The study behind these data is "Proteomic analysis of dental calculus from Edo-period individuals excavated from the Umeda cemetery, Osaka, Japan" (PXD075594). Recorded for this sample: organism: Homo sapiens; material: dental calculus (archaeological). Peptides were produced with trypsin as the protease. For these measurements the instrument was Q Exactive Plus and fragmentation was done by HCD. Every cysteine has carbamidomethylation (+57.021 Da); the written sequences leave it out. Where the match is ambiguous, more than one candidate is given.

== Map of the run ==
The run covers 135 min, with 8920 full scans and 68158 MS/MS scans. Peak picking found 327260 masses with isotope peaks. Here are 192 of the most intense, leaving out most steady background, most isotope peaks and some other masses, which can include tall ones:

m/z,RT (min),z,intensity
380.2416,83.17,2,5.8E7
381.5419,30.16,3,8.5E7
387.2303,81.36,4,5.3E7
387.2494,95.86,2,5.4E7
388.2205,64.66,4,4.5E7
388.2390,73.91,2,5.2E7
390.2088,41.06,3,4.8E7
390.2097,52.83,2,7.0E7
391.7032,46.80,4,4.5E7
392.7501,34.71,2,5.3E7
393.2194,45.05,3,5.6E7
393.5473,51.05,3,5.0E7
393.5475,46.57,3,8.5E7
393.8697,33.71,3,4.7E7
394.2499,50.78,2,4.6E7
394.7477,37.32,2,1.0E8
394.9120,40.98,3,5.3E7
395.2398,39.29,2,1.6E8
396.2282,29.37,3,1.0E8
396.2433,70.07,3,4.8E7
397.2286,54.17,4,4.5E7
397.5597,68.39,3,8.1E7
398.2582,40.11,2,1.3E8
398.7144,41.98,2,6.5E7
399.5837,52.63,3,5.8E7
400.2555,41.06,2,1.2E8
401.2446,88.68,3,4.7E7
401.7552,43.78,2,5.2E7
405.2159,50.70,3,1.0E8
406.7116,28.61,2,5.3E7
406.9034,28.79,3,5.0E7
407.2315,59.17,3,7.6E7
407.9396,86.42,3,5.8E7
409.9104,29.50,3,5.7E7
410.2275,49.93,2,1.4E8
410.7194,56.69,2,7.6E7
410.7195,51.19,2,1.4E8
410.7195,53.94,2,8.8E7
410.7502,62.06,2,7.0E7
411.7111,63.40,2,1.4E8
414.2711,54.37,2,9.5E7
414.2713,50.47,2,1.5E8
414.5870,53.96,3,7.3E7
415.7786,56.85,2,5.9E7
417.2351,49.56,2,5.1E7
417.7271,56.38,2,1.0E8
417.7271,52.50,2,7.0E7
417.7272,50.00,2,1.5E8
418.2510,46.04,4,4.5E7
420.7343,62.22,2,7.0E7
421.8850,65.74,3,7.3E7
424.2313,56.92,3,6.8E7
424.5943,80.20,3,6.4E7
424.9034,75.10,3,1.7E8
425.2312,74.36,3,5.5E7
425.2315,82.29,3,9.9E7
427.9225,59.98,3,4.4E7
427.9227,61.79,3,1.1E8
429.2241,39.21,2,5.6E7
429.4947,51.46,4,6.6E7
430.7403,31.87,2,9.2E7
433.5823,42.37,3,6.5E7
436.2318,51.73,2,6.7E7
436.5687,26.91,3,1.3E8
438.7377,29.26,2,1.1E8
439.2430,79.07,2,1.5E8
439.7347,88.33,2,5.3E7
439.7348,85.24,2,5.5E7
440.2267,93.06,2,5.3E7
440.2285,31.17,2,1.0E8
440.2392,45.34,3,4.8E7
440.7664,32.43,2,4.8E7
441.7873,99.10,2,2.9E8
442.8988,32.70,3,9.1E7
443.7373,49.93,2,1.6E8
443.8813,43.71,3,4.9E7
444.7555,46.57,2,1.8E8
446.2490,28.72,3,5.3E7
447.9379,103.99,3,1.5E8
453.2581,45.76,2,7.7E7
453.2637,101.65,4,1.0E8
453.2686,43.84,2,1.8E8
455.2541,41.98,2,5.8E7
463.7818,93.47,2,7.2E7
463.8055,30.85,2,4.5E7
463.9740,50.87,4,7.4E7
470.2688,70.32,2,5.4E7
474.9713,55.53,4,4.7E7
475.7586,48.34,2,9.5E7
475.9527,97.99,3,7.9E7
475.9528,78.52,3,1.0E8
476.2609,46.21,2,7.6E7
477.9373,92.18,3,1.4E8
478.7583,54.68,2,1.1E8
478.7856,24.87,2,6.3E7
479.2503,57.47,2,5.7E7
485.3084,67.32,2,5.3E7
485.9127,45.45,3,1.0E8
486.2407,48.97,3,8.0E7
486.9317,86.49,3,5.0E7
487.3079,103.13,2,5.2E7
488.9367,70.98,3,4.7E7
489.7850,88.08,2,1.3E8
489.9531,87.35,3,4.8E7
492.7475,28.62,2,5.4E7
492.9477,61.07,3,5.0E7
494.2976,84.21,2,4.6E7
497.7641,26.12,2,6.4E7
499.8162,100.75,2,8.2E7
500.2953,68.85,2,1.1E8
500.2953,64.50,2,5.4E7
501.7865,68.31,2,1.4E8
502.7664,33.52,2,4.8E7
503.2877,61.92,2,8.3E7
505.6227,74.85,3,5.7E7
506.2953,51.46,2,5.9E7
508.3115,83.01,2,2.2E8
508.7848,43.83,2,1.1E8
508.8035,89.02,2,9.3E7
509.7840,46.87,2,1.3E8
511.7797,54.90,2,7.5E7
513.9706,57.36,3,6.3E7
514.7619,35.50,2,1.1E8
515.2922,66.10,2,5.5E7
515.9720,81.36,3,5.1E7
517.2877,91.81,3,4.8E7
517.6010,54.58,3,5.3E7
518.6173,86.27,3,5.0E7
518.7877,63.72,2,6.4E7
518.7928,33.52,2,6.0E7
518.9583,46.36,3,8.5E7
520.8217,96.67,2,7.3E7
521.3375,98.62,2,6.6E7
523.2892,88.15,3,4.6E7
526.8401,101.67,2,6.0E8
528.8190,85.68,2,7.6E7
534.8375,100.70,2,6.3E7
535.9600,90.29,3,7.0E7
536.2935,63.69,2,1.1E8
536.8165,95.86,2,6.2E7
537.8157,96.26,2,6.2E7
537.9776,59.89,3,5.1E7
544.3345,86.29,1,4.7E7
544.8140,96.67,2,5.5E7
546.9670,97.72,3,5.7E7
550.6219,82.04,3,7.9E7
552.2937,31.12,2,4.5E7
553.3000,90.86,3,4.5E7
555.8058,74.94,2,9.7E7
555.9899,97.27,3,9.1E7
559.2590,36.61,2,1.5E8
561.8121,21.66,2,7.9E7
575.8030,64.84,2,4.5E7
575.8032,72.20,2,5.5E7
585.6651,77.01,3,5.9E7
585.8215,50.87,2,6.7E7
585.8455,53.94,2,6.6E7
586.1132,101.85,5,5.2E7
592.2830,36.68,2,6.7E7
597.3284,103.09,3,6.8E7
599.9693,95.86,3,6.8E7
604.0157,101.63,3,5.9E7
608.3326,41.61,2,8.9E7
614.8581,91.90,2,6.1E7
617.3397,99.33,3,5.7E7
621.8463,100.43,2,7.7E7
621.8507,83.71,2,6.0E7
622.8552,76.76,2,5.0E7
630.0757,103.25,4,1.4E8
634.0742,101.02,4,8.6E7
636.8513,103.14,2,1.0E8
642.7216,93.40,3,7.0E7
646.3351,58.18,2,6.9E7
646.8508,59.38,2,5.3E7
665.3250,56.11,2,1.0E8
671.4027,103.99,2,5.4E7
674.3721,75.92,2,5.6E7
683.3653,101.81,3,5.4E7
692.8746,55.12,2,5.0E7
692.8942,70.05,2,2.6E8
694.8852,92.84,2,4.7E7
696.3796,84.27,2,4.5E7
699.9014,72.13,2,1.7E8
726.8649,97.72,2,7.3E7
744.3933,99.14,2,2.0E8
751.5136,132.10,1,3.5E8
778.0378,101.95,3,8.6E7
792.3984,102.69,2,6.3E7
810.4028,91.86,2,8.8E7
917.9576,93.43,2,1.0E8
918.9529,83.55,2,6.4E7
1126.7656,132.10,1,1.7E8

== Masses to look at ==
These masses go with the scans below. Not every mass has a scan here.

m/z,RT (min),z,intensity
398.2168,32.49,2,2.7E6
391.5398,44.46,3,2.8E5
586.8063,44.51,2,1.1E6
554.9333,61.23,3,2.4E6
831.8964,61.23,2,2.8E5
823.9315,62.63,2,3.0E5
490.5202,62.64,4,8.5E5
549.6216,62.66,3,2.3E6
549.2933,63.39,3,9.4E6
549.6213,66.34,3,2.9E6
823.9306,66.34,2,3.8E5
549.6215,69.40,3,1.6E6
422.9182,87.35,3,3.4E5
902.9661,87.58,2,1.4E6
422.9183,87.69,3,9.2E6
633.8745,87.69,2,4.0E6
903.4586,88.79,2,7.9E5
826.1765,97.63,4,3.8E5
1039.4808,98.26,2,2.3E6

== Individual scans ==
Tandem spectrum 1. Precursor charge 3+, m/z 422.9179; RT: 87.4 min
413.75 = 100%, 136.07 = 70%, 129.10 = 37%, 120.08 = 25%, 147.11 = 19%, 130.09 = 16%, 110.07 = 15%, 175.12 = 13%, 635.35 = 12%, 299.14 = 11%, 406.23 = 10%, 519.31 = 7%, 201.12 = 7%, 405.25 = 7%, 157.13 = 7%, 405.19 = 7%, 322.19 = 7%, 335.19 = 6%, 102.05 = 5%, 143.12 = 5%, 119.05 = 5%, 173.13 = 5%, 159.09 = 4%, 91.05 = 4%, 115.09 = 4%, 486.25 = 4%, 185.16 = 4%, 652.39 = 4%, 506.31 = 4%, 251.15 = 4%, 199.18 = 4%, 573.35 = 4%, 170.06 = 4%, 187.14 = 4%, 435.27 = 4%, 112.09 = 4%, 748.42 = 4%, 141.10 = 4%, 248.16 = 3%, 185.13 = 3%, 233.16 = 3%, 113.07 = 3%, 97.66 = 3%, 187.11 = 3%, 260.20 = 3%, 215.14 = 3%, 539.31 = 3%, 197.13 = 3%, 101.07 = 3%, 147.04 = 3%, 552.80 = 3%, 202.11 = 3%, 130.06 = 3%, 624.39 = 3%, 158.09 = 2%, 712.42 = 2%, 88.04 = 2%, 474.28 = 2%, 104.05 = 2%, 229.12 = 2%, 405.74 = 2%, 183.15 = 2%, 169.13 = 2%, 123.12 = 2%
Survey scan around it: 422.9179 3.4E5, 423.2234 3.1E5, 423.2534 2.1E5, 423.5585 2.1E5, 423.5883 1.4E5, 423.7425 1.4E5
Possible peptides:
1) AIHLAEILASTK - 0.99
Ion assignments: 147.11 is y1+; 248.16 is y2+; 335.19 is y3+; 406.23 is y4+; 519.31 is y5+; 185.13 is b2+; 322.19 is b3+; 435.27 is b4+; 506.31 is b5+; 635.35 is b6+; 748.42 is b7+; 129.10 is y1-H2O+; 130.09 is y1-NH3+; 157.13 is a2+; 102.05 is imm(E); 110.07 is imm(H)

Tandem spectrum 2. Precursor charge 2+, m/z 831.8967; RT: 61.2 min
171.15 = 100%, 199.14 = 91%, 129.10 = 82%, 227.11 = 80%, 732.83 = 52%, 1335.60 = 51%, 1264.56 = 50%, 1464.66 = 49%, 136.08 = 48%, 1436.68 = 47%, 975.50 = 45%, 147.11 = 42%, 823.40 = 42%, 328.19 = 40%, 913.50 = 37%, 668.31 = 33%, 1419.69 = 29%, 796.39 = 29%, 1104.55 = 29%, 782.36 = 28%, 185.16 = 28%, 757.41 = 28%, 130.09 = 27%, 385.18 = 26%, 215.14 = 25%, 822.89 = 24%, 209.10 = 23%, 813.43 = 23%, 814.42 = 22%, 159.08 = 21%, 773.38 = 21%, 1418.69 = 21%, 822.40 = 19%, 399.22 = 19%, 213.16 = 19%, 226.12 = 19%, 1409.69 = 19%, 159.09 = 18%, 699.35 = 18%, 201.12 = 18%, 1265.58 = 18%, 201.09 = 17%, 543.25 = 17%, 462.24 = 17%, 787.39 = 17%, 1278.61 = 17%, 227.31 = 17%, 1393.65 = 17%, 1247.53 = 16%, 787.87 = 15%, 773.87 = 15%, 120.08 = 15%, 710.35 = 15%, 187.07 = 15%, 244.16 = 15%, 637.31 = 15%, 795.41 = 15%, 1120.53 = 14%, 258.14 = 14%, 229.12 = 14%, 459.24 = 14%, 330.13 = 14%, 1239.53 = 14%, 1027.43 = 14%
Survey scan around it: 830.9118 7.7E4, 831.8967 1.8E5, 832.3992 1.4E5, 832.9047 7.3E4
Possible peptides:
1) VVEACEYLRSAGTHA - 0.99
Ion assignments: 227.11 is y2+; 385.18 is y4+; 543.25 is y6+; 699.35 is y7+; 975.50 is y9+; 1104.55 is y10+; 1264.56 is y11+; 1335.60 is y12+; 1464.66 is y13+; 732.83 is y13++; 782.36 is y14++; 199.14 is b2+; 328.19 is b3+; 399.22 is b4+; 1120.53 is b9+; 1278.61 is b11+; 668.31 is b12++; 1436.68 is b13+; 787.39 is b14++; 209.10 is y2-H2O+; 795.41 is y8-NH3+; 1247.53 is y11-NH3+; 1418.69 is b13-H2O+; 171.15 is a2+; 822.89 is p-H2O++; 823.40 is p-NH3++; 159.08 is int. SA; 201.09 is int. EA; 201.12 is int. VE-CO; 229.12 is int. VE; 136.08 is imm(Y); 1419.69 is b13-H2O+ M+1

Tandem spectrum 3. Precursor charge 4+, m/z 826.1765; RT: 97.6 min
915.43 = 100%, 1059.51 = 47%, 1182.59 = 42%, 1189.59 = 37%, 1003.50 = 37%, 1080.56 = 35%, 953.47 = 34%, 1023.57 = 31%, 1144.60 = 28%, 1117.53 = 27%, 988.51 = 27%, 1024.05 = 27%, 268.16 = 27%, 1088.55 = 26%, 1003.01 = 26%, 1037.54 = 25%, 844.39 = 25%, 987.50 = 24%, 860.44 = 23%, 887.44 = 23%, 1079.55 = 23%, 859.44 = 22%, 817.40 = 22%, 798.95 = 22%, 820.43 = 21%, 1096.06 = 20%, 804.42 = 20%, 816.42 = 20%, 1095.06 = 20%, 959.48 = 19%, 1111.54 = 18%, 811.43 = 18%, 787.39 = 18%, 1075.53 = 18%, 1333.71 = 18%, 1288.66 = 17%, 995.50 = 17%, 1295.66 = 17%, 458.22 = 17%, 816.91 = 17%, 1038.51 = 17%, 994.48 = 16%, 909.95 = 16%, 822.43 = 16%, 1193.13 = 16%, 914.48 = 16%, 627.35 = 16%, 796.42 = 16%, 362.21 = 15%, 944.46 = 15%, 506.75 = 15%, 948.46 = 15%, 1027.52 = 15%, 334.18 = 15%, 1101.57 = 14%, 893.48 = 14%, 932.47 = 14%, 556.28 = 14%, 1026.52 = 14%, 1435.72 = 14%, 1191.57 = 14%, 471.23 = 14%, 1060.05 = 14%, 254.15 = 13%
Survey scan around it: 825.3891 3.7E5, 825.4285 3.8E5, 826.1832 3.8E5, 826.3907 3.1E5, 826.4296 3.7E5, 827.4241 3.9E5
Possible peptides:
1) RIEEVCGAPVAIVSTGPDREETIVLHHPFA via the M+2 peak - 0.99
Ion assignments: 334.18 is y3+; 471.23 is y4+; 820.43 is y7+; 859.44 is y15++; 909.95 is y16++; 953.47 is y17++; 1003.01 is y18++; 1095.06 is y20++; 1144.60 is y21++; 1193.13 is y22++; 627.35 is b5+; 787.39 is b6+; 844.39 is b7+; 915.43 is b8+; 458.22 is b8++; 506.75 is b9++; 1111.54 is b10+; 556.28 is b10++; 1182.59 is b11+; 1295.66 is b12+; 860.44 is b24+++; 822.43 is y14-NH3++; 944.46 is y17-H2O++; 994.48 is b9-H2O+; 811.43 is b16-H2O++; 995.50 is b19-H2O++; 1060.05 is b20-H2O++; 887.44 is a8+; 268.16 is int. APV; 1003.50 is y18++ M+1

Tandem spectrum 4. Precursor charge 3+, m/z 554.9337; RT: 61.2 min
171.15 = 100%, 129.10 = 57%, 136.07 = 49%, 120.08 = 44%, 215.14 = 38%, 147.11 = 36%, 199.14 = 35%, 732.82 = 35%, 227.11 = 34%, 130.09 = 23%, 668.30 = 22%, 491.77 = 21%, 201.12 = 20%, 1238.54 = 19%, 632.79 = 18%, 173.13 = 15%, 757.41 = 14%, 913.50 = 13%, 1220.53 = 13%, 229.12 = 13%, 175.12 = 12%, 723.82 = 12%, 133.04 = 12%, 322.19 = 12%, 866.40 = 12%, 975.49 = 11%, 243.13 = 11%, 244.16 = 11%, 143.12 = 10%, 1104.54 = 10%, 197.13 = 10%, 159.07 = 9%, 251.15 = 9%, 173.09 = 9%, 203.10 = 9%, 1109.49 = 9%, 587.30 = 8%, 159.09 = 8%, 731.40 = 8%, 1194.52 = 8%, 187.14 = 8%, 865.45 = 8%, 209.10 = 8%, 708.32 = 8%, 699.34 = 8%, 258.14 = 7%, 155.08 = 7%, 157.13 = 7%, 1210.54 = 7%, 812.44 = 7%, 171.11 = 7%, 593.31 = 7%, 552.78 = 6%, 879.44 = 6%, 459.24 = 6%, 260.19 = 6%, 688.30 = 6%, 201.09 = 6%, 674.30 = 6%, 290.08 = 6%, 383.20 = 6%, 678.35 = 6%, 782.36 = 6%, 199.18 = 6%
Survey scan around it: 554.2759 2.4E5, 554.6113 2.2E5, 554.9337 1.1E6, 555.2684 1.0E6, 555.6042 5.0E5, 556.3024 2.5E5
The same neutral mass as scan 2, at another charge and at about the same time. The peaks in common include that scan's b2+, y2+, y7+, y9+, y10+, y13++ and y14++.
Possible peptides:
1) VVEACEYLRSAGTHA - 0.99
Ion assignments: 227.11 is y2+; 699.34 is y7+; 812.44 is y8+; 975.49 is y9+; 1104.54 is y10+; 552.78 is y10++; 632.79 is y11++; 668.30 is y12++; 732.82 is y13++; 782.36 is y14++; 199.14 is b2+; 688.30 is b6+; 209.10 is y2-H2O+; 723.82 is y13-H2O++; 171.15 is a2+; 133.04 is imm(C(cam)); 136.07 is imm(Y)

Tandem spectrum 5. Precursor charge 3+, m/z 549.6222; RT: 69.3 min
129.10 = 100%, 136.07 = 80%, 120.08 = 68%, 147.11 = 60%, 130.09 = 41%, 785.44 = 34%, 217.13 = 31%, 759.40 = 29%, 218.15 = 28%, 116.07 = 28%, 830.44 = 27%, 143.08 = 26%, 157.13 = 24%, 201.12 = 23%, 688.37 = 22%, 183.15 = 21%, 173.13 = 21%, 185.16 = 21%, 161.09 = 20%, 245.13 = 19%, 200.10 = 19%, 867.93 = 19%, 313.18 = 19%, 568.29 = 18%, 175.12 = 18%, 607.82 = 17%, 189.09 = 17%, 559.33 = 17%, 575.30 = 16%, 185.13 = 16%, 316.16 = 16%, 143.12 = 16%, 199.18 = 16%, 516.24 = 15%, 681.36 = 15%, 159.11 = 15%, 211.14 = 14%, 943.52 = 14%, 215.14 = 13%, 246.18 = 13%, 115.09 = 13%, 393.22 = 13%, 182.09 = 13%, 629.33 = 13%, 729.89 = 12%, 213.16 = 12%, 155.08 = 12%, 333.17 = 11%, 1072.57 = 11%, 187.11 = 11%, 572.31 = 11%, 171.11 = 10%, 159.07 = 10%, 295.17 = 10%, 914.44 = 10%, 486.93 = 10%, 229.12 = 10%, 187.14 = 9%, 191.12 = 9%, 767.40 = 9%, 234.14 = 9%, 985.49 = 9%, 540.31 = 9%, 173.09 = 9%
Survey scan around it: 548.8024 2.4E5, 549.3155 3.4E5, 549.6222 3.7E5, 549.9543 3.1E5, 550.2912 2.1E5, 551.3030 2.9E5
Possible peptides:
1) STPFAAQ[Deamidated]LAAENAARK - 0.98
Ion assignments: 147.11 is y1+; 559.33 is y5+; 688.37 is y6+; 759.40 is y7+; 830.44 is y8+; 943.52 is y9+; 1072.57 is y10+; 572.31 is y11++; 607.82 is y12++; 681.36 is y13++; 729.89 is y14++; 486.93 is y14+++; 189.09 is b2+; 129.10 is y1-H2O+; 130.09 is y1-NH3+; 161.09 is a2+; 316.16 is int. PFA; 516.24 is int. PFAAQ[Deamidated]; 629.33 is int. PFAAQ[Deamidated]L; 120.08 is imm(F)

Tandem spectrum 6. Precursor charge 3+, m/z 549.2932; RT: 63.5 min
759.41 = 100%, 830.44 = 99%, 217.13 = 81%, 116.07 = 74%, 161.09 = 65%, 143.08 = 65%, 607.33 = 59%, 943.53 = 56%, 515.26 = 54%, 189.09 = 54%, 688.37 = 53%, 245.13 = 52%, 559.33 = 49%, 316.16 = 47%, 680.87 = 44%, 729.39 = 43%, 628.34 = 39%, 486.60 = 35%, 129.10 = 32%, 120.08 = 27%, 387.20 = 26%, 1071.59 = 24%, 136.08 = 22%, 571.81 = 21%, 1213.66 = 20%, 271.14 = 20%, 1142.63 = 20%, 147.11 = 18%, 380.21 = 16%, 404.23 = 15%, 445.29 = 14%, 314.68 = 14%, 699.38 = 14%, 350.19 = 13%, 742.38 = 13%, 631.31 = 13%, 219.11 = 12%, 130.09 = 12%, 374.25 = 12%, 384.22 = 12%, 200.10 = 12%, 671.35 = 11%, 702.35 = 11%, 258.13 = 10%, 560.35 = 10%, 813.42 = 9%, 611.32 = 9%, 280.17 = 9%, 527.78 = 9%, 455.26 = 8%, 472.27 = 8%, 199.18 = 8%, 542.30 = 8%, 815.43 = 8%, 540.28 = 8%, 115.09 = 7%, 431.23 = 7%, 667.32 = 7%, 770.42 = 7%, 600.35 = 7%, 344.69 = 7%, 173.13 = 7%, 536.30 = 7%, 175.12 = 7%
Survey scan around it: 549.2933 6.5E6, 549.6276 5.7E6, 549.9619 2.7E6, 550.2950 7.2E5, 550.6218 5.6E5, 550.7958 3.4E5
Compared with scan 5, the neutral mass is about 0.99 Da lighter. Shared peaks include that scan's b2+, y1+, y5+, y6+, y7+, y8+ and y9+. Shifted by that mass, divided by the ion's charge: that scan's y10+ to 1071.59, y11++ to 571.81, y12++ to 607.33, y13++ to 680.87, y14++ to 729.39.
Possible peptides:
1) STPFAAQLAAENAARK - 0.99
Ion assignments: 147.11 is y1+; 374.25 is y3+; 445.29 is y4+; 559.33 is y5+; 280.17 is y5++; 688.37 is y6+; 344.69 is y6++; 759.41 is y7+; 380.21 is y7++; 830.44 is y8+; 943.53 is y9+; 472.27 is y9++; 1071.59 is y10+; 536.30 is y10++; 1142.63 is y11+; 571.81 is y11++; 1213.66 is y12+; 607.33 is y12++; 680.87 is y13++; 729.39 is y14++; 486.60 is y14+++; 189.09 is b2+; 129.10 is y1-H2O+; 130.09 is y1-NH3+; 542.30 is y5-NH3+; 671.35 is y6-NH3+; 742.38 is y7-NH3+; 813.42 is y8-NH3+; 527.78 is y10-NH3++; 161.09 is a2+; 115.09 is int. AA-CO; 143.08 is int. AA; 200.10 is int. AQ; 217.13 is int. PF-CO; 219.11 is int. FA; 245.13 is int. PF; 271.14 is int. AAQ; 316.16 is int. PFA; 384.22 is int. AAQL; 387.20 is int. PFAA; 515.26 is int. PFAAQ; 628.34 is int. PFAAQL; 120.08 is imm(F)

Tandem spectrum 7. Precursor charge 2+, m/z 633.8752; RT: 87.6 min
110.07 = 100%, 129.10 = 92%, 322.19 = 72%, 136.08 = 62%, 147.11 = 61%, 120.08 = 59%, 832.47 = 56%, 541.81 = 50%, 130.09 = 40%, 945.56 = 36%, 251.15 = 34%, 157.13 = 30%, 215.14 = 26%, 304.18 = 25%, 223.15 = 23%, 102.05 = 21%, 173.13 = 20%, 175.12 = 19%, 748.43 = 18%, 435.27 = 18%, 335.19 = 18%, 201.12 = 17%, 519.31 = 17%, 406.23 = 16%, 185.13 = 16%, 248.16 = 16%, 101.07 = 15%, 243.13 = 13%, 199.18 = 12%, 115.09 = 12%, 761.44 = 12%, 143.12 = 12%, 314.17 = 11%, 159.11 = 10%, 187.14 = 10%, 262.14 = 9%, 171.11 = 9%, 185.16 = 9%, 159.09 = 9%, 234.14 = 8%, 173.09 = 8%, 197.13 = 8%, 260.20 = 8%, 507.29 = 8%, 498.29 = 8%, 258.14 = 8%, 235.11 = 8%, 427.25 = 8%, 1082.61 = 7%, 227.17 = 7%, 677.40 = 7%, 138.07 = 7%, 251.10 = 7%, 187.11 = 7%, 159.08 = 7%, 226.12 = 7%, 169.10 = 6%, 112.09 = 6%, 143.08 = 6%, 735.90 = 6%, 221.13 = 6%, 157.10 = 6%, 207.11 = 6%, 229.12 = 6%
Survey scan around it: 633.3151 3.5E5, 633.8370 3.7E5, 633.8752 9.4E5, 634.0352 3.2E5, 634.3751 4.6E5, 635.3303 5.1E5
The same neutral mass as scan 1, at another charge and at about the same time. Shared peaks include that scan's b3+, b4+, b7+, y1+, y2+, y3+, y4+ and y5+.
Possible peptides:
1) AIHLAEILASTK - 0.99
Ion assignments: 147.11 is y1+; 248.16 is y2+; 335.19 is y3+; 406.23 is y4+; 519.31 is y5+; 761.44 is y7+; 832.47 is y8+; 945.56 is y9+; 1082.61 is y10+; 541.81 is y10++; 185.13 is b2+; 322.19 is b3+; 435.27 is b4+; 748.43 is b7+; 129.10 is y1-H2O+; 130.09 is y1-NH3+; 304.18 is b3-H2O+; 157.13 is a2+; 159.08 is int. AS; 199.18 is int. IL-CO; 215.14 is int. EI-CO; 223.15 is int. IH-CO; 227.17 is int. IL; 243.13 is int. EI; 251.15 is int. IH; 314.17 is int. LAE; 427.25 is int. LAEI; 102.05 is imm(E); 110.07 is imm(H)

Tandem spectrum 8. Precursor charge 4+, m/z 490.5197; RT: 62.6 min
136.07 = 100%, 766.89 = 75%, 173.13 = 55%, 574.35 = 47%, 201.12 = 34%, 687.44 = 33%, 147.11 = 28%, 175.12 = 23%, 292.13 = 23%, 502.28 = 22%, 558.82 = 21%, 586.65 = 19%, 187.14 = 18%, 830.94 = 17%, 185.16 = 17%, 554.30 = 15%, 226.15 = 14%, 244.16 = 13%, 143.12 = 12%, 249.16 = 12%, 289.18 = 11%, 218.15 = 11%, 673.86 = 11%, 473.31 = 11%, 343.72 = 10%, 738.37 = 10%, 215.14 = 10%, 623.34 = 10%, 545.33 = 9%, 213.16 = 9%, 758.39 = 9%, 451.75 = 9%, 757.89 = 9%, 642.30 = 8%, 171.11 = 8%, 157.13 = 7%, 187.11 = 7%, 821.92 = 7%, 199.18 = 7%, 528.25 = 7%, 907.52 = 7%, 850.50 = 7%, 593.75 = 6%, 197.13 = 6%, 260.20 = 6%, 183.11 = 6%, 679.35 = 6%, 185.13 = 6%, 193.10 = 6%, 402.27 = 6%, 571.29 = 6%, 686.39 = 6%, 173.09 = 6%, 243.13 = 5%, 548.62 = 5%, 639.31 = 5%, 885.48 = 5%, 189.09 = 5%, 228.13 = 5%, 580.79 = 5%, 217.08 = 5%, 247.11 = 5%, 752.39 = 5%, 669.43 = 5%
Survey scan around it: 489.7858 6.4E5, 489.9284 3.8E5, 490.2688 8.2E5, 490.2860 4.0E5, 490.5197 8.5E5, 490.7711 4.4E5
Possible peptides:
1) VTPKGETELTSEERLLR via the M+1 peak - 0.99
Ion assignments: 175.12 is y1+; 343.72 is y5++; 451.75 is y7++; 502.28 is y8++; 558.82 is y9++; 623.34 is y10++; 673.86 is y11++; 766.89 is y13++; 830.94 is y14++; 554.30 is y14+++; 586.65 is y15+++; 201.12 is b2+; 885.48 is y7-NH3+; 757.89 is y13-H2O++; 183.11 is b2-H2O+; 173.13 is a2+; 642.30 is int. PKGETE; 758.39 is y13-H2O++ M+1

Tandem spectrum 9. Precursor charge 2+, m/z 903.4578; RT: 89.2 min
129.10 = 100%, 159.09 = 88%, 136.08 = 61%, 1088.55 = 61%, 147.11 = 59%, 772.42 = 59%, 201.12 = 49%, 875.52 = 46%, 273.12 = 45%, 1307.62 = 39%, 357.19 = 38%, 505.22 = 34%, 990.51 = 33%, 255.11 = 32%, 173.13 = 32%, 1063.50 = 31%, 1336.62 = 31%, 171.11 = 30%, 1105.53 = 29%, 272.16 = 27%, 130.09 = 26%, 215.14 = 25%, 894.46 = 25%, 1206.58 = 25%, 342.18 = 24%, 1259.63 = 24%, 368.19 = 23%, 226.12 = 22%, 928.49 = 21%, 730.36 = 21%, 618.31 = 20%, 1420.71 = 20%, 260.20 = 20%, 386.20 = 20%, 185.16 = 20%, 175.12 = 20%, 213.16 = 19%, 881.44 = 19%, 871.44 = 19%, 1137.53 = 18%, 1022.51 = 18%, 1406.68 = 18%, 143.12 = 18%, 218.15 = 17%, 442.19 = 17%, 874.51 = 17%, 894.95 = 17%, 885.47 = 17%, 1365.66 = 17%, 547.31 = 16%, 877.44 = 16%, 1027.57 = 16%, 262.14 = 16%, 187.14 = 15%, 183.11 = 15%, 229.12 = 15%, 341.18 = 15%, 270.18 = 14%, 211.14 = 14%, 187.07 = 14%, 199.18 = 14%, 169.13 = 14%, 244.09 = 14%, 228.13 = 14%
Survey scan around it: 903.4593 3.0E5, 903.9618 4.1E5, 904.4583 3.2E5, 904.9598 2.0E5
Possible peptides:
1) VAWIAQN[Deamidated]SYPQTDLAK - 0.95
Ion assignments: 147.11 is y1+; 218.15 is y2+; 547.31 is y5+; 772.42 is y7+; 1022.51 is y9+; 1137.53 is y10+; 1336.62 is y12+; 171.11 is b2+; 357.19 is b3+; 129.10 is y1-H2O+; 130.09 is y1-NH3+; 201.12 is y2-NH3+; 143.12 is a2+; 894.46 is p-H2O++; 894.95 is p-NH3++; 442.19 is int. PQTD; 136.08 is imm(Y); 159.09 is imm(W)

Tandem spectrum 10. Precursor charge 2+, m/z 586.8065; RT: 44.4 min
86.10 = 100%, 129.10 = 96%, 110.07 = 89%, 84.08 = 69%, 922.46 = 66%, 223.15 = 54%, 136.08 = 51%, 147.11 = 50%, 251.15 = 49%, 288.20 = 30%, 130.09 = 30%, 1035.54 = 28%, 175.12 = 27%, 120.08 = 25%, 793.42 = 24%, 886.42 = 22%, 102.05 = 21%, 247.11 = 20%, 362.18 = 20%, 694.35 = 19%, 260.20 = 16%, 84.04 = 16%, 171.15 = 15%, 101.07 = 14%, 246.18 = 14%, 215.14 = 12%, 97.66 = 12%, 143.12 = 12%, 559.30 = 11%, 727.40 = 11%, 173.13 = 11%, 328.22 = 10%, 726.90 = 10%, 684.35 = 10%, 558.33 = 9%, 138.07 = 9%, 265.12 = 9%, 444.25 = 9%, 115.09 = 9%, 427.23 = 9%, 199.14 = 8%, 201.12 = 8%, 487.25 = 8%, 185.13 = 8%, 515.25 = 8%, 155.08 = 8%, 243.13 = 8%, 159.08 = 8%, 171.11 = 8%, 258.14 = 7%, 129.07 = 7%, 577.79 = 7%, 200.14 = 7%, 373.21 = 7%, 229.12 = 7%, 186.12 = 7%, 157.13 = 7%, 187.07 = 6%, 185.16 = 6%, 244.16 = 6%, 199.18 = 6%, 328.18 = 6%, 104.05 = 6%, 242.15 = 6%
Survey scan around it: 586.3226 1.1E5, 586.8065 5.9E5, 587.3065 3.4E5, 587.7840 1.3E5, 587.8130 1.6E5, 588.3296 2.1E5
Possible peptides:
1) HLQ[Deamidated]VSYPTAR - 0.99
Ion assignments: 175.12 is y1+; 444.25 is y4+; 694.35 is y6+; 793.42 is y7+; 922.46 is y8+; 1035.54 is y9+; 251.15 is b2+; 427.23 is y4-NH3+; 362.18 is b3-H2O+; 223.15 is a2+; 577.79 is p-H2O++; 201.12 is int. Q[Deamidated]V-CO; 215.14 is int. LQ[Deamidated]-CO; 229.12 is int. Q[Deamidated]V; 243.13 is int. LQ[Deamidated]; 86.10 is imm(L/I); 110.07 is imm(H); 136.08 is imm(Y)

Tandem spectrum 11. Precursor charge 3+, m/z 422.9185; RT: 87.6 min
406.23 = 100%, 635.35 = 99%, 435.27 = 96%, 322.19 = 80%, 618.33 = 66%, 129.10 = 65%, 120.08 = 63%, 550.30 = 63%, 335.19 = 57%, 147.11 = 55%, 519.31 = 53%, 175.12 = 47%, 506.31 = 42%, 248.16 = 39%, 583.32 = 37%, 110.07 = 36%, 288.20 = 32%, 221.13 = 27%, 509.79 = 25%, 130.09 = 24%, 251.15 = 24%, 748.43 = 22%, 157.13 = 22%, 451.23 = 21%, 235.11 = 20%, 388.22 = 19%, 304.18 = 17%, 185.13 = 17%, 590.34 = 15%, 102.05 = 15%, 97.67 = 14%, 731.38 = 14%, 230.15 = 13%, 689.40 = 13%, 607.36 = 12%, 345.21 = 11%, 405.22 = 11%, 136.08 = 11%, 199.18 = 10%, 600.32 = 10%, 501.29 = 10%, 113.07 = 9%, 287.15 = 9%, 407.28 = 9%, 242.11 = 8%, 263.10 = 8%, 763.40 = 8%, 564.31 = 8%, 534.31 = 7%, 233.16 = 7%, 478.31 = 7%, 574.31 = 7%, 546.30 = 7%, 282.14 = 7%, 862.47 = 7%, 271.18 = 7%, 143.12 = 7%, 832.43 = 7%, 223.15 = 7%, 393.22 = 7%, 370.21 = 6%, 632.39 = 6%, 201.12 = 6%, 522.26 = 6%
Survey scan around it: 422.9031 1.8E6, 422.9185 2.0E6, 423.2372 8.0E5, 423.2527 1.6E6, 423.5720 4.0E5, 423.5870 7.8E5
Same precursor as scan 1 and at about the same time. The peaks in common include that scan's b5+, b6+, b7+, y1+, y2+, y3+, y4+ and y5+.
Possible peptides:
1) AIHLAEILASTK - 0.99
Ion assignments: 147.11 is y1+; 248.16 is y2+; 335.19 is y3+; 406.23 is y4+; 519.31 is y5+; 632.39 is y6+; 185.13 is b2+; 322.19 is b3+; 435.27 is b4+; 506.31 is b5+; 635.35 is b6+; 748.43 is b7+; 129.10 is y1-H2O+; 130.09 is y1-NH3+; 230.15 is y2-H2O+; 388.22 is y4-H2O+; 304.18 is b3-H2O+; 501.29 is b10-H2O++; 157.13 is a2+; 407.28 is a4+; 478.31 is a5+; 607.36 is a6+; 223.15 is int. IH-CO; 251.15 is int. IH; 451.23 is int. HLAE; 102.05 is imm(E); 110.07 is imm(H)

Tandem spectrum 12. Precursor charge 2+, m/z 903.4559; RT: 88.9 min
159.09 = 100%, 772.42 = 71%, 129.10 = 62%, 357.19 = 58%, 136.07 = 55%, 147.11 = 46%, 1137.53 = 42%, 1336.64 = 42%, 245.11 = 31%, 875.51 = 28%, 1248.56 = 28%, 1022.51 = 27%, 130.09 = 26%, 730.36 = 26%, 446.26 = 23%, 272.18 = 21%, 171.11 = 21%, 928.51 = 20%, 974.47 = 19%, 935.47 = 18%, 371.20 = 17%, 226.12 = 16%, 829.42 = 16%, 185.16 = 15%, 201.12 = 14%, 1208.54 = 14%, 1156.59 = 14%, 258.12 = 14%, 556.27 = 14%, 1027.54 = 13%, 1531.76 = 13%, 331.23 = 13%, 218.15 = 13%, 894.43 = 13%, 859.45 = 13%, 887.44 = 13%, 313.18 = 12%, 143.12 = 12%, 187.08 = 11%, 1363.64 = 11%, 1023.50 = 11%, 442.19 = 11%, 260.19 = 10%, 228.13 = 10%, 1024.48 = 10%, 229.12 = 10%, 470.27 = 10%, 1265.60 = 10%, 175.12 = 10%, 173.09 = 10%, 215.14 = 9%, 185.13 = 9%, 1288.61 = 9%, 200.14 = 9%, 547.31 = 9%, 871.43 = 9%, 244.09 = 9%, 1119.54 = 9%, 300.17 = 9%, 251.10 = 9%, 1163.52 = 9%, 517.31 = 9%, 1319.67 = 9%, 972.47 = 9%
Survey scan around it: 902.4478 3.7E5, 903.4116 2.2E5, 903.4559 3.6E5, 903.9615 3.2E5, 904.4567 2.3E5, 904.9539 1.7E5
Same precursor as scan 9 and at about the same time. Shared peaks include scan 9's b3+, y1+, y2+, y5+, y7+, y9+, y10+ and y12+.
Possible peptides:
1) VAWIAQN[Deamidated]SYPQTDLAK - 0.98
Ion assignments: 147.11 is y1+; 218.15 is y2+; 331.23 is y3+; 446.26 is y4+; 547.31 is y5+; 772.42 is y7+; 935.47 is y8+; 1022.51 is y9+; 1137.53 is y10+; 1265.60 is y11+; 1336.64 is y12+; 171.11 is b2+; 357.19 is b3+; 470.27 is b4+; 871.43 is b8+; 129.10 is y1-H2O+; 130.09 is y1-NH3+; 200.14 is y2-H2O+; 201.12 is y2-NH3+; 1119.54 is y10-H2O+; 1248.56 is y11-NH3+; 143.12 is a2+; 185.13 is int. IA; 226.12 is int. PQ; 229.12 is int. DL; 244.09 is int. QN[Deamidated]; 251.10 is int. SY; 258.12 is int. AW; 272.18 is int. WI-CO; 300.17 is int. WI; 313.18 is int. IAQ; 371.20 is int. AWI; 442.19 is int. PQTD; 136.07 is imm(Y); 159.09 is imm(W)

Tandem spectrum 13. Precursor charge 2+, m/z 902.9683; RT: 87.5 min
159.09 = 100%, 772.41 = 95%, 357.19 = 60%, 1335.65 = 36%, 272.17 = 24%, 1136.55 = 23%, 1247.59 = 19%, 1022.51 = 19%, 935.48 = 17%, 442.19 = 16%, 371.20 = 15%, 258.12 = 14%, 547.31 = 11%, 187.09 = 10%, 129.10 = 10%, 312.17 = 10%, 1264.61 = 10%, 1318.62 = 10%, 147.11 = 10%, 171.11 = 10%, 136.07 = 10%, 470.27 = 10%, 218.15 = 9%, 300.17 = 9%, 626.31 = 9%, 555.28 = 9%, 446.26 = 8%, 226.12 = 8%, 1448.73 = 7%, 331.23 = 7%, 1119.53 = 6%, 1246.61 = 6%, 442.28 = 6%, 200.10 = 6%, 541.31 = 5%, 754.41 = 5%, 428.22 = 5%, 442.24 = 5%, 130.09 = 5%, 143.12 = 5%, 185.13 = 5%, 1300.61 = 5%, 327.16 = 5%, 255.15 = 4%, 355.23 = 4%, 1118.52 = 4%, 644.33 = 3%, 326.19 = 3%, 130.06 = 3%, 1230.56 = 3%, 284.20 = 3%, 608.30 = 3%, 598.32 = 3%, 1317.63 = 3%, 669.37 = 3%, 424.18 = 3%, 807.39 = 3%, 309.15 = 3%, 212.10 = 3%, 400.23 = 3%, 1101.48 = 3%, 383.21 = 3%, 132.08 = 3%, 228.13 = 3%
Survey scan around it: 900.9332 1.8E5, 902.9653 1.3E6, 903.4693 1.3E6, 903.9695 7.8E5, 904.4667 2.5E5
Compared with scan 12, this peptide measures about 0.98 Da lighter. Shared peaks include that scan's y1+, y2+, y3+, y4+, y5+, y7+, y8+ and y9+. Moved by the same mass: that scan's y10+ to 1136.55, y11+ to 1264.61, y12+ to 1335.65.
Possible peptides:
1) VAWIAQNSYPQTDLAK - 0.99
Ion assignments: 147.11 is y1+; 218.15 is y2+; 331.23 is y3+; 446.26 is y4+; 547.31 is y5+; 772.41 is y7+; 935.48 is y8+; 1022.51 is y9+; 1136.55 is y10+; 1264.61 is y11+; 1335.65 is y12+; 1448.73 is y13+; 171.11 is b2+; 357.19 is b3+; 470.27 is b4+; 541.31 is b5+; 669.37 is b6+; 129.10 is y1-H2O+; 130.09 is y1-NH3+; 754.41 is y7-H2O+; 1119.53 is y10-NH3+; 1247.59 is y11-NH3+; 1317.63 is y12-H2O+; 1318.62 is y12-NH3+; 143.12 is a2+; 185.13 is int. IA; 200.10 is int. AQ; 226.12 is int. PQ; 258.12 is int. AW; 272.17 is int. WI-CO; 300.17 is int. WI; 309.15 is int. PQT-H2O; 327.16 is int. PQT; 371.20 is int. AWI; 442.19 is int. PQTD; 442.24 is int. AWIA; 555.28 is int. PQTDL; 626.31 is int. PQTDLA; 136.07 is imm(Y); 159.09 is imm(W)

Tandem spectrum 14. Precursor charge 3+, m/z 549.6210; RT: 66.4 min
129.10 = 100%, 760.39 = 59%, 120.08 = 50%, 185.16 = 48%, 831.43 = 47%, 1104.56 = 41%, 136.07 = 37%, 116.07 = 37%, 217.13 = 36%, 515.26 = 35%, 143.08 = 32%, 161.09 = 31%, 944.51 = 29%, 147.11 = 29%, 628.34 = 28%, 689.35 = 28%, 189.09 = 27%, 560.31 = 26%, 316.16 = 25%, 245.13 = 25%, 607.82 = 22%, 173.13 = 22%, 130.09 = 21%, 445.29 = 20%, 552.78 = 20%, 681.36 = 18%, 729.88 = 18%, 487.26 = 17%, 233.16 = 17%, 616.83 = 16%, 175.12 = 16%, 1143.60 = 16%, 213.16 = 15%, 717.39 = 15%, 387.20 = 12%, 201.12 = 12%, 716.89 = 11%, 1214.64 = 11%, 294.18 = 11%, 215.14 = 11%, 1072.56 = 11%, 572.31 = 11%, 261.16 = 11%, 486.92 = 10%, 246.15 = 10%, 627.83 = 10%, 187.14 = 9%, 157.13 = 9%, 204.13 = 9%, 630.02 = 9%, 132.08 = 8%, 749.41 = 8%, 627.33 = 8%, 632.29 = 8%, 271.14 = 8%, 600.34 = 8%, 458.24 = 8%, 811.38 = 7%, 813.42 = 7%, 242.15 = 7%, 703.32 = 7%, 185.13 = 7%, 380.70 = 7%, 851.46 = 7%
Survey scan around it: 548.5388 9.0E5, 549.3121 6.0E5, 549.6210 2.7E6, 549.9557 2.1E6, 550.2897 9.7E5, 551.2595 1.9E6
The same precursor as scan 5, but 3 min earlier. A modification may sit on another residue here, which would move the fragments between the two sites. The peaks in common include that scan's b2+, y1+, y10+, y11++, y12++, y13++, y14++ and y14+++.
Possible peptides:
1) STPFAAQLAAEN[Deamidated]AARK - 0.99
Ion assignments: 147.11 is y1+; 445.29 is y4+; 560.31 is y5+; 689.35 is y6+; 760.39 is y7+; 380.70 is y7++; 831.43 is y8+; 944.51 is y9+; 1072.56 is y10+; 1143.60 is y11+; 572.31 is y11++; 1214.64 is y12+; 607.82 is y12++; 681.36 is y13++; 729.88 is y14++; 486.92 is y14+++; 189.09 is b2+; 129.10 is y1-H2O+; 130.09 is y1-NH3+; 813.42 is y8-H2O+; 161.09 is a2+; 271.14 is int. AAQ; 316.16 is int. PFA; 387.20 is int. PFAA; 515.26 is int. PFAAQ; 628.34 is int. PFAAQL; 120.08 is imm(F); 487.26 is y14+++ M+1

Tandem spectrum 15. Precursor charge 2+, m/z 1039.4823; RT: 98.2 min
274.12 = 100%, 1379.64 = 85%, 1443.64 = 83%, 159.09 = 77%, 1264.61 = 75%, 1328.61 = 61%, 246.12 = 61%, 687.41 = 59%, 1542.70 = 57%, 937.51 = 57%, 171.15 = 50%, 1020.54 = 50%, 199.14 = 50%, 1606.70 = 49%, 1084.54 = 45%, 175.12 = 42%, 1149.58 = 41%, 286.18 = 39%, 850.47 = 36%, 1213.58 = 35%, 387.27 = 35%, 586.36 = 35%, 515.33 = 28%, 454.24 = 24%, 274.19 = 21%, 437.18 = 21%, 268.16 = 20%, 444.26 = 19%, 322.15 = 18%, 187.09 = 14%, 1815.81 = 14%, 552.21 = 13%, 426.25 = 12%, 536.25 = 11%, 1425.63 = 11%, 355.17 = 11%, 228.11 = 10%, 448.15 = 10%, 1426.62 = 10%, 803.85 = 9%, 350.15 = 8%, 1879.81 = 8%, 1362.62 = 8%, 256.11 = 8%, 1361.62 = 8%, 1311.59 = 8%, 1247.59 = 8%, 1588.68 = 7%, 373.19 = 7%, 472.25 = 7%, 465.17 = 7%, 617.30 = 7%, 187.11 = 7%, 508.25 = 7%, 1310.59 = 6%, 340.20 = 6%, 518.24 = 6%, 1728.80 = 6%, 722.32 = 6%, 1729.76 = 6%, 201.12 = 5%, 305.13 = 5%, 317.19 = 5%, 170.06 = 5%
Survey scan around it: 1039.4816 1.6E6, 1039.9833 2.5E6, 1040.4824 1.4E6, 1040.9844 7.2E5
Possible peptides:
1) VVSWYDN[Deamidated]EM[Oxidation]SYTAQLVR - 0.99
Ion assignments: 175.12 is y1+; 274.19 is y2+; 387.27 is y3+; 515.33 is y4+; 586.36 is y5+; 687.41 is y6+; 850.47 is y7+; 937.51 is y8+; 1084.54 is y9+; 1213.58 is y10+; 1328.61 is y11+; 1443.64 is y12+; 722.32 is y12++; 1606.70 is y13+; 803.85 is y13++; 1879.81 is y15+; 199.14 is b2+; 286.18 is b3+; 472.25 is b4+; 1020.54 is y9-CH4SO+; 1149.58 is y10-CH4SO+; 1264.61 is y11-CH4SO+; 1310.59 is y11-H2O+; 1311.59 is y11-NH3+; 1379.64 is y12-CH4SO+; 1425.63 is y12-H2O+; 1426.62 is y12-NH3+; 1542.70 is y13-CH4SO+; 1588.68 is y13-H2O+; 1815.81 is y15-CH4SO+; 268.16 is b3-H2O+; 454.24 is b4-H2O+; 617.30 is b5-H2O+; 171.15 is a2+; 444.26 is a4+; 187.11 is int. VS; 246.12 is int. SW-CO; 256.11 is int. SW-H2O; 274.12 is int. SW; 322.15 is int. WY-CO; 350.15 is int. WY; 355.17 is int. VSW-H2O; 373.19 is int. VSW; 437.18 is int. SWY; 465.17 is int. WYD; 536.25 is int. VSWY; 552.21 is int. SWYD; 159.09 is imm(W)

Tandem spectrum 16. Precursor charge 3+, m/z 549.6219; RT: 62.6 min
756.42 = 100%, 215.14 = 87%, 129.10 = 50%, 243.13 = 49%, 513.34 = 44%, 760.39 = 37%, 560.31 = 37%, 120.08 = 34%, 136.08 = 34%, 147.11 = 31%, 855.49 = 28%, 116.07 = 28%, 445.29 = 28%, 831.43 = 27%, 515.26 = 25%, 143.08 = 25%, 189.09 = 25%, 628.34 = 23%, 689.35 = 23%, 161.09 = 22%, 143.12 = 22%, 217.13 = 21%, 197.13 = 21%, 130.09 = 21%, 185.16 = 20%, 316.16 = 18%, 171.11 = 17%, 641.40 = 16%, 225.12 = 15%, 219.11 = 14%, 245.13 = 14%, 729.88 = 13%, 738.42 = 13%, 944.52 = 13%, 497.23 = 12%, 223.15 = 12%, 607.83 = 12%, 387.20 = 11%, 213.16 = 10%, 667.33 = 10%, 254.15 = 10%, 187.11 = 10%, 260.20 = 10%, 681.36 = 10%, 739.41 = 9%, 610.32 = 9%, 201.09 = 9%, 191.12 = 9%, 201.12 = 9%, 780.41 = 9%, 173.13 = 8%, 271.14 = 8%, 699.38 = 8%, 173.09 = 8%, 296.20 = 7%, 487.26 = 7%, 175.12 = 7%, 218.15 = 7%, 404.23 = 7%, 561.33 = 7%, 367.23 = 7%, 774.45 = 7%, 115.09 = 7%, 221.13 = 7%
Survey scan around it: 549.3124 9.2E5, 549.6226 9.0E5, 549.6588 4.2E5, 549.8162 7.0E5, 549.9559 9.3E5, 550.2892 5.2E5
Same precursor as scan 5, but 7 min earlier. A modification may sit on another residue here, which would move the fragments between the two sites. Shared peaks include that scan's b2+, y1+, y12++, y13++ and y14++.
Possible peptides:
1) STPFAAQLAAEN[Deamidated]AARK - 0.99
Ion assignments: 147.11 is y1+; 445.29 is y4+; 223.15 is y4++; 560.31 is y5+; 689.35 is y6+; 760.39 is y7+; 831.43 is y8+; 944.52 is y9+; 607.83 is y12++; 681.36 is y13++; 729.88 is y14++; 780.41 is y15++; 189.09 is b2+; 129.10 is y1-H2O+; 130.09 is y1-NH3+; 161.09 is a2+; 271.14 is int. AAQ; 316.16 is int. PFA; 387.20 is int. PFAA; 515.26 is int. PFAAQ; 628.34 is int. PFAAQL; 120.08 is imm(F)

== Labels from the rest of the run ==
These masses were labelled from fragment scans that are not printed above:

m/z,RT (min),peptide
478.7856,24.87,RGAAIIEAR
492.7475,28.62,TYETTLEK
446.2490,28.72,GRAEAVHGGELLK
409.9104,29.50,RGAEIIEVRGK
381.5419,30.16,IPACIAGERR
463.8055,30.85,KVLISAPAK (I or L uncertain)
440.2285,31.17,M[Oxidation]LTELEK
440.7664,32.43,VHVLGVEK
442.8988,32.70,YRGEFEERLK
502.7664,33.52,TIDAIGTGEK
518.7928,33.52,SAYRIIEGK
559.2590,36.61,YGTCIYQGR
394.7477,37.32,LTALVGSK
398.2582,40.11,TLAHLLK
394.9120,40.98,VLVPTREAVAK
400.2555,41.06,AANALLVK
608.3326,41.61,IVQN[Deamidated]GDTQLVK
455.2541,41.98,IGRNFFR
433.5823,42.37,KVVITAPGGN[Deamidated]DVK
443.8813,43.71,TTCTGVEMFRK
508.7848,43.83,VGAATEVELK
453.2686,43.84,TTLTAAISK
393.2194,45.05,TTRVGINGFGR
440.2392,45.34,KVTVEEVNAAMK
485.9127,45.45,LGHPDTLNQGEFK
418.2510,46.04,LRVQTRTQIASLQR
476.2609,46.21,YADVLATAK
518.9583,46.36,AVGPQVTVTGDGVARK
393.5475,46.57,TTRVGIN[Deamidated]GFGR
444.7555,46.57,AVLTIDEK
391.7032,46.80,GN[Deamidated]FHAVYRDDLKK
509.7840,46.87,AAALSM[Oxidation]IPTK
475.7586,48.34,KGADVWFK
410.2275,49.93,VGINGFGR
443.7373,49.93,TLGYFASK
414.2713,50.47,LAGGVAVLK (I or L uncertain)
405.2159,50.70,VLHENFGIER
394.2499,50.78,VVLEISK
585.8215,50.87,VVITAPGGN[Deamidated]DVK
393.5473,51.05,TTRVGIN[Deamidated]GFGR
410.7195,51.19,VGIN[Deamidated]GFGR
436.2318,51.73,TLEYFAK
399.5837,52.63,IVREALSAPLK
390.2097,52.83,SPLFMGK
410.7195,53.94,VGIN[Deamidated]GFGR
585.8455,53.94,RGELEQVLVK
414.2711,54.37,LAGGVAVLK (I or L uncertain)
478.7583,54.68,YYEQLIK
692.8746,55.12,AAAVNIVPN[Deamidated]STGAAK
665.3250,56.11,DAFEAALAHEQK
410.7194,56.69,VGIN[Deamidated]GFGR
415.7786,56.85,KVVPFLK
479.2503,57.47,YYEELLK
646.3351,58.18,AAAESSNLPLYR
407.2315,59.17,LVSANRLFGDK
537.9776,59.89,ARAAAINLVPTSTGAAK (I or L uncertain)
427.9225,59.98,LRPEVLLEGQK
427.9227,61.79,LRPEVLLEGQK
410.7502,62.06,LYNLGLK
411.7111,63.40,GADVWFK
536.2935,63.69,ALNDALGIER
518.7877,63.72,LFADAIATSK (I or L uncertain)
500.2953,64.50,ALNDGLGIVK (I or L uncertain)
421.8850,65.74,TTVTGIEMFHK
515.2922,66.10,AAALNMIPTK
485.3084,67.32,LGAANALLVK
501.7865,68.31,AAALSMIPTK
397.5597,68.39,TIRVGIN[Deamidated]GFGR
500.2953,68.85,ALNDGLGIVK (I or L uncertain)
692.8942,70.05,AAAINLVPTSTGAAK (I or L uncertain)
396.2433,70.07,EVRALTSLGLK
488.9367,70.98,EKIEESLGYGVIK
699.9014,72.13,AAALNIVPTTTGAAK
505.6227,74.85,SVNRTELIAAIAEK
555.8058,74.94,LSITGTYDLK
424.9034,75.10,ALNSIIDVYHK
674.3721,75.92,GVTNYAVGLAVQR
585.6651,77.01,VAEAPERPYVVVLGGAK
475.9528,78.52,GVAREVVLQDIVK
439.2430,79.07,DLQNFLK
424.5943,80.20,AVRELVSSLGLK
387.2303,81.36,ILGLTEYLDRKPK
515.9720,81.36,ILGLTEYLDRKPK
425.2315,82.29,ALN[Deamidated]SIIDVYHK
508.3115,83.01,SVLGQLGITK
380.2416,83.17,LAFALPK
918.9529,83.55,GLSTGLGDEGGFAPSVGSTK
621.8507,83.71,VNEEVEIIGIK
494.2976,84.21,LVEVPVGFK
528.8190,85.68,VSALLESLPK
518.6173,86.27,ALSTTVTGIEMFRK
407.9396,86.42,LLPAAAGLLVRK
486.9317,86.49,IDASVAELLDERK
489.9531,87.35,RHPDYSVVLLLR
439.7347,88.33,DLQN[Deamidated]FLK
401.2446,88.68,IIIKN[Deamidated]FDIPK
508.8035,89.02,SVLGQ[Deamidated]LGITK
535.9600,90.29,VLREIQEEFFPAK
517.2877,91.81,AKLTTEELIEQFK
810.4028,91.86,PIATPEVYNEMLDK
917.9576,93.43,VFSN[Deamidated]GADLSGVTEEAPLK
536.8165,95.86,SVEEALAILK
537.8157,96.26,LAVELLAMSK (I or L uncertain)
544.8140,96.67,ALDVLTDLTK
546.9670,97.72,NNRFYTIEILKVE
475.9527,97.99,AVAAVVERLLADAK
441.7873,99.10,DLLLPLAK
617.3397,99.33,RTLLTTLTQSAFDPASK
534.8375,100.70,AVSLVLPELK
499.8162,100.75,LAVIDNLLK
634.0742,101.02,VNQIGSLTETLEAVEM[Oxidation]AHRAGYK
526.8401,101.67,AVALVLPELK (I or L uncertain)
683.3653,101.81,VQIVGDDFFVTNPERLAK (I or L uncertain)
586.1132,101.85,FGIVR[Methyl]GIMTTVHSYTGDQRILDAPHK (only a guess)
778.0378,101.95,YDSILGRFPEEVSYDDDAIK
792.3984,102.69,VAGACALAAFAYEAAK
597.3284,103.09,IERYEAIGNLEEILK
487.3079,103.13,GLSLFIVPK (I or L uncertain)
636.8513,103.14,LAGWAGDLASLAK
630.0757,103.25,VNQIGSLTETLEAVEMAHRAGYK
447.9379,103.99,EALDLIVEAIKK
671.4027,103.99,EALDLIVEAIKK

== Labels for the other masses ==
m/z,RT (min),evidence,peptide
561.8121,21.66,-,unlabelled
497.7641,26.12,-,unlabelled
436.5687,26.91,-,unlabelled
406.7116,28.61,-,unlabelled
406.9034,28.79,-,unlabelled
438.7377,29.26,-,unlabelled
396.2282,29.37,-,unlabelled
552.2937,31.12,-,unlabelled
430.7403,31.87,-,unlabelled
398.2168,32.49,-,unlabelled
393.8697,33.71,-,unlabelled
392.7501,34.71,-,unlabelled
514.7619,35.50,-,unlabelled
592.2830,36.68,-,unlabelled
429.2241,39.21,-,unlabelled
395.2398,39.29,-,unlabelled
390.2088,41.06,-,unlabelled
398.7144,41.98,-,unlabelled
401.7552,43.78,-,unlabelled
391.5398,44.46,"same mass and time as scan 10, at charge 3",HLQ[Deamidated]VSYPTAR
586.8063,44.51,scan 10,HLQ[Deamidated]VSYPTAR
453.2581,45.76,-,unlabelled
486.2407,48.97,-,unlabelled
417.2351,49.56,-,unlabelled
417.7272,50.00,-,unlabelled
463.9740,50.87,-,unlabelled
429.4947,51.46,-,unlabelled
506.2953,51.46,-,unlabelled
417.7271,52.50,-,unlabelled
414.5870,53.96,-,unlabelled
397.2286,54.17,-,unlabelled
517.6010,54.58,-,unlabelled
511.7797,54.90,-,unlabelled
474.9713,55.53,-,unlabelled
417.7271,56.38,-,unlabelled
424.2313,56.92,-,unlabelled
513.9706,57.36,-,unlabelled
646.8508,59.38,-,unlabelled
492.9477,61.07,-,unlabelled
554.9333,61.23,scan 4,VVEACEYLRSAGTHA
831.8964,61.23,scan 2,VVEACEYLRSAGTHA
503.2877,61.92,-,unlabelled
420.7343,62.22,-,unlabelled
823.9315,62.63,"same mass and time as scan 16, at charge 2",STPFAAQLAAEN[Deamidated]AARK
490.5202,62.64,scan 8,VTPKGETELTSEERLLR via the M+1 peak
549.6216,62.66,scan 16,STPFAAQLAAEN[Deamidated]AARK
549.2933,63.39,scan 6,STPFAAQLAAENAARK
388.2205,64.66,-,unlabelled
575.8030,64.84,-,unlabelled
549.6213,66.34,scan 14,STPFAAQLAAEN[Deamidated]AARK
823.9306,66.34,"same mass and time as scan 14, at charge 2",STPFAAQLAAEN[Deamidated]AARK
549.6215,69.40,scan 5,STPFAAQ[Deamidated]LAAENAARK
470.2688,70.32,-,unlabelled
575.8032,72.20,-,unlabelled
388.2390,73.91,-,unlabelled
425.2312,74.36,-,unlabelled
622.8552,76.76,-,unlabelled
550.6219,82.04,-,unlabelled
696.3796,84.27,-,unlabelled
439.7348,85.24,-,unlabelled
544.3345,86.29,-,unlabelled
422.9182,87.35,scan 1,AIHLAEILASTK
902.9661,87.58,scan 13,VAWIAQNSYPQTDLAK
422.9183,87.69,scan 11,AIHLAEILASTK
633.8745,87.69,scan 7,AIHLAEILASTK
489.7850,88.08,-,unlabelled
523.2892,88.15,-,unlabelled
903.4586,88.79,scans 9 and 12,VAWIAQN[Deamidated]SYPQTDLAK
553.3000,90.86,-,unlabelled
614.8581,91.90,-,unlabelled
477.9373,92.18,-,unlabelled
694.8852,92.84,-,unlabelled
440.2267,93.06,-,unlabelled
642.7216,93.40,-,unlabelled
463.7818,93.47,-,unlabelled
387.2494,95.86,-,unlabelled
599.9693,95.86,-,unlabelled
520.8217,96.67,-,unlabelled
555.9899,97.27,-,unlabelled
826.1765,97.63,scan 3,RIEEVCGAPVAIVSTGPDREETIVLHHPFA via the M+2 peak
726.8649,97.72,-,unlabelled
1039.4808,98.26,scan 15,VVSWYDN[Deamidated]EM[Oxidation]SYTAQLVR
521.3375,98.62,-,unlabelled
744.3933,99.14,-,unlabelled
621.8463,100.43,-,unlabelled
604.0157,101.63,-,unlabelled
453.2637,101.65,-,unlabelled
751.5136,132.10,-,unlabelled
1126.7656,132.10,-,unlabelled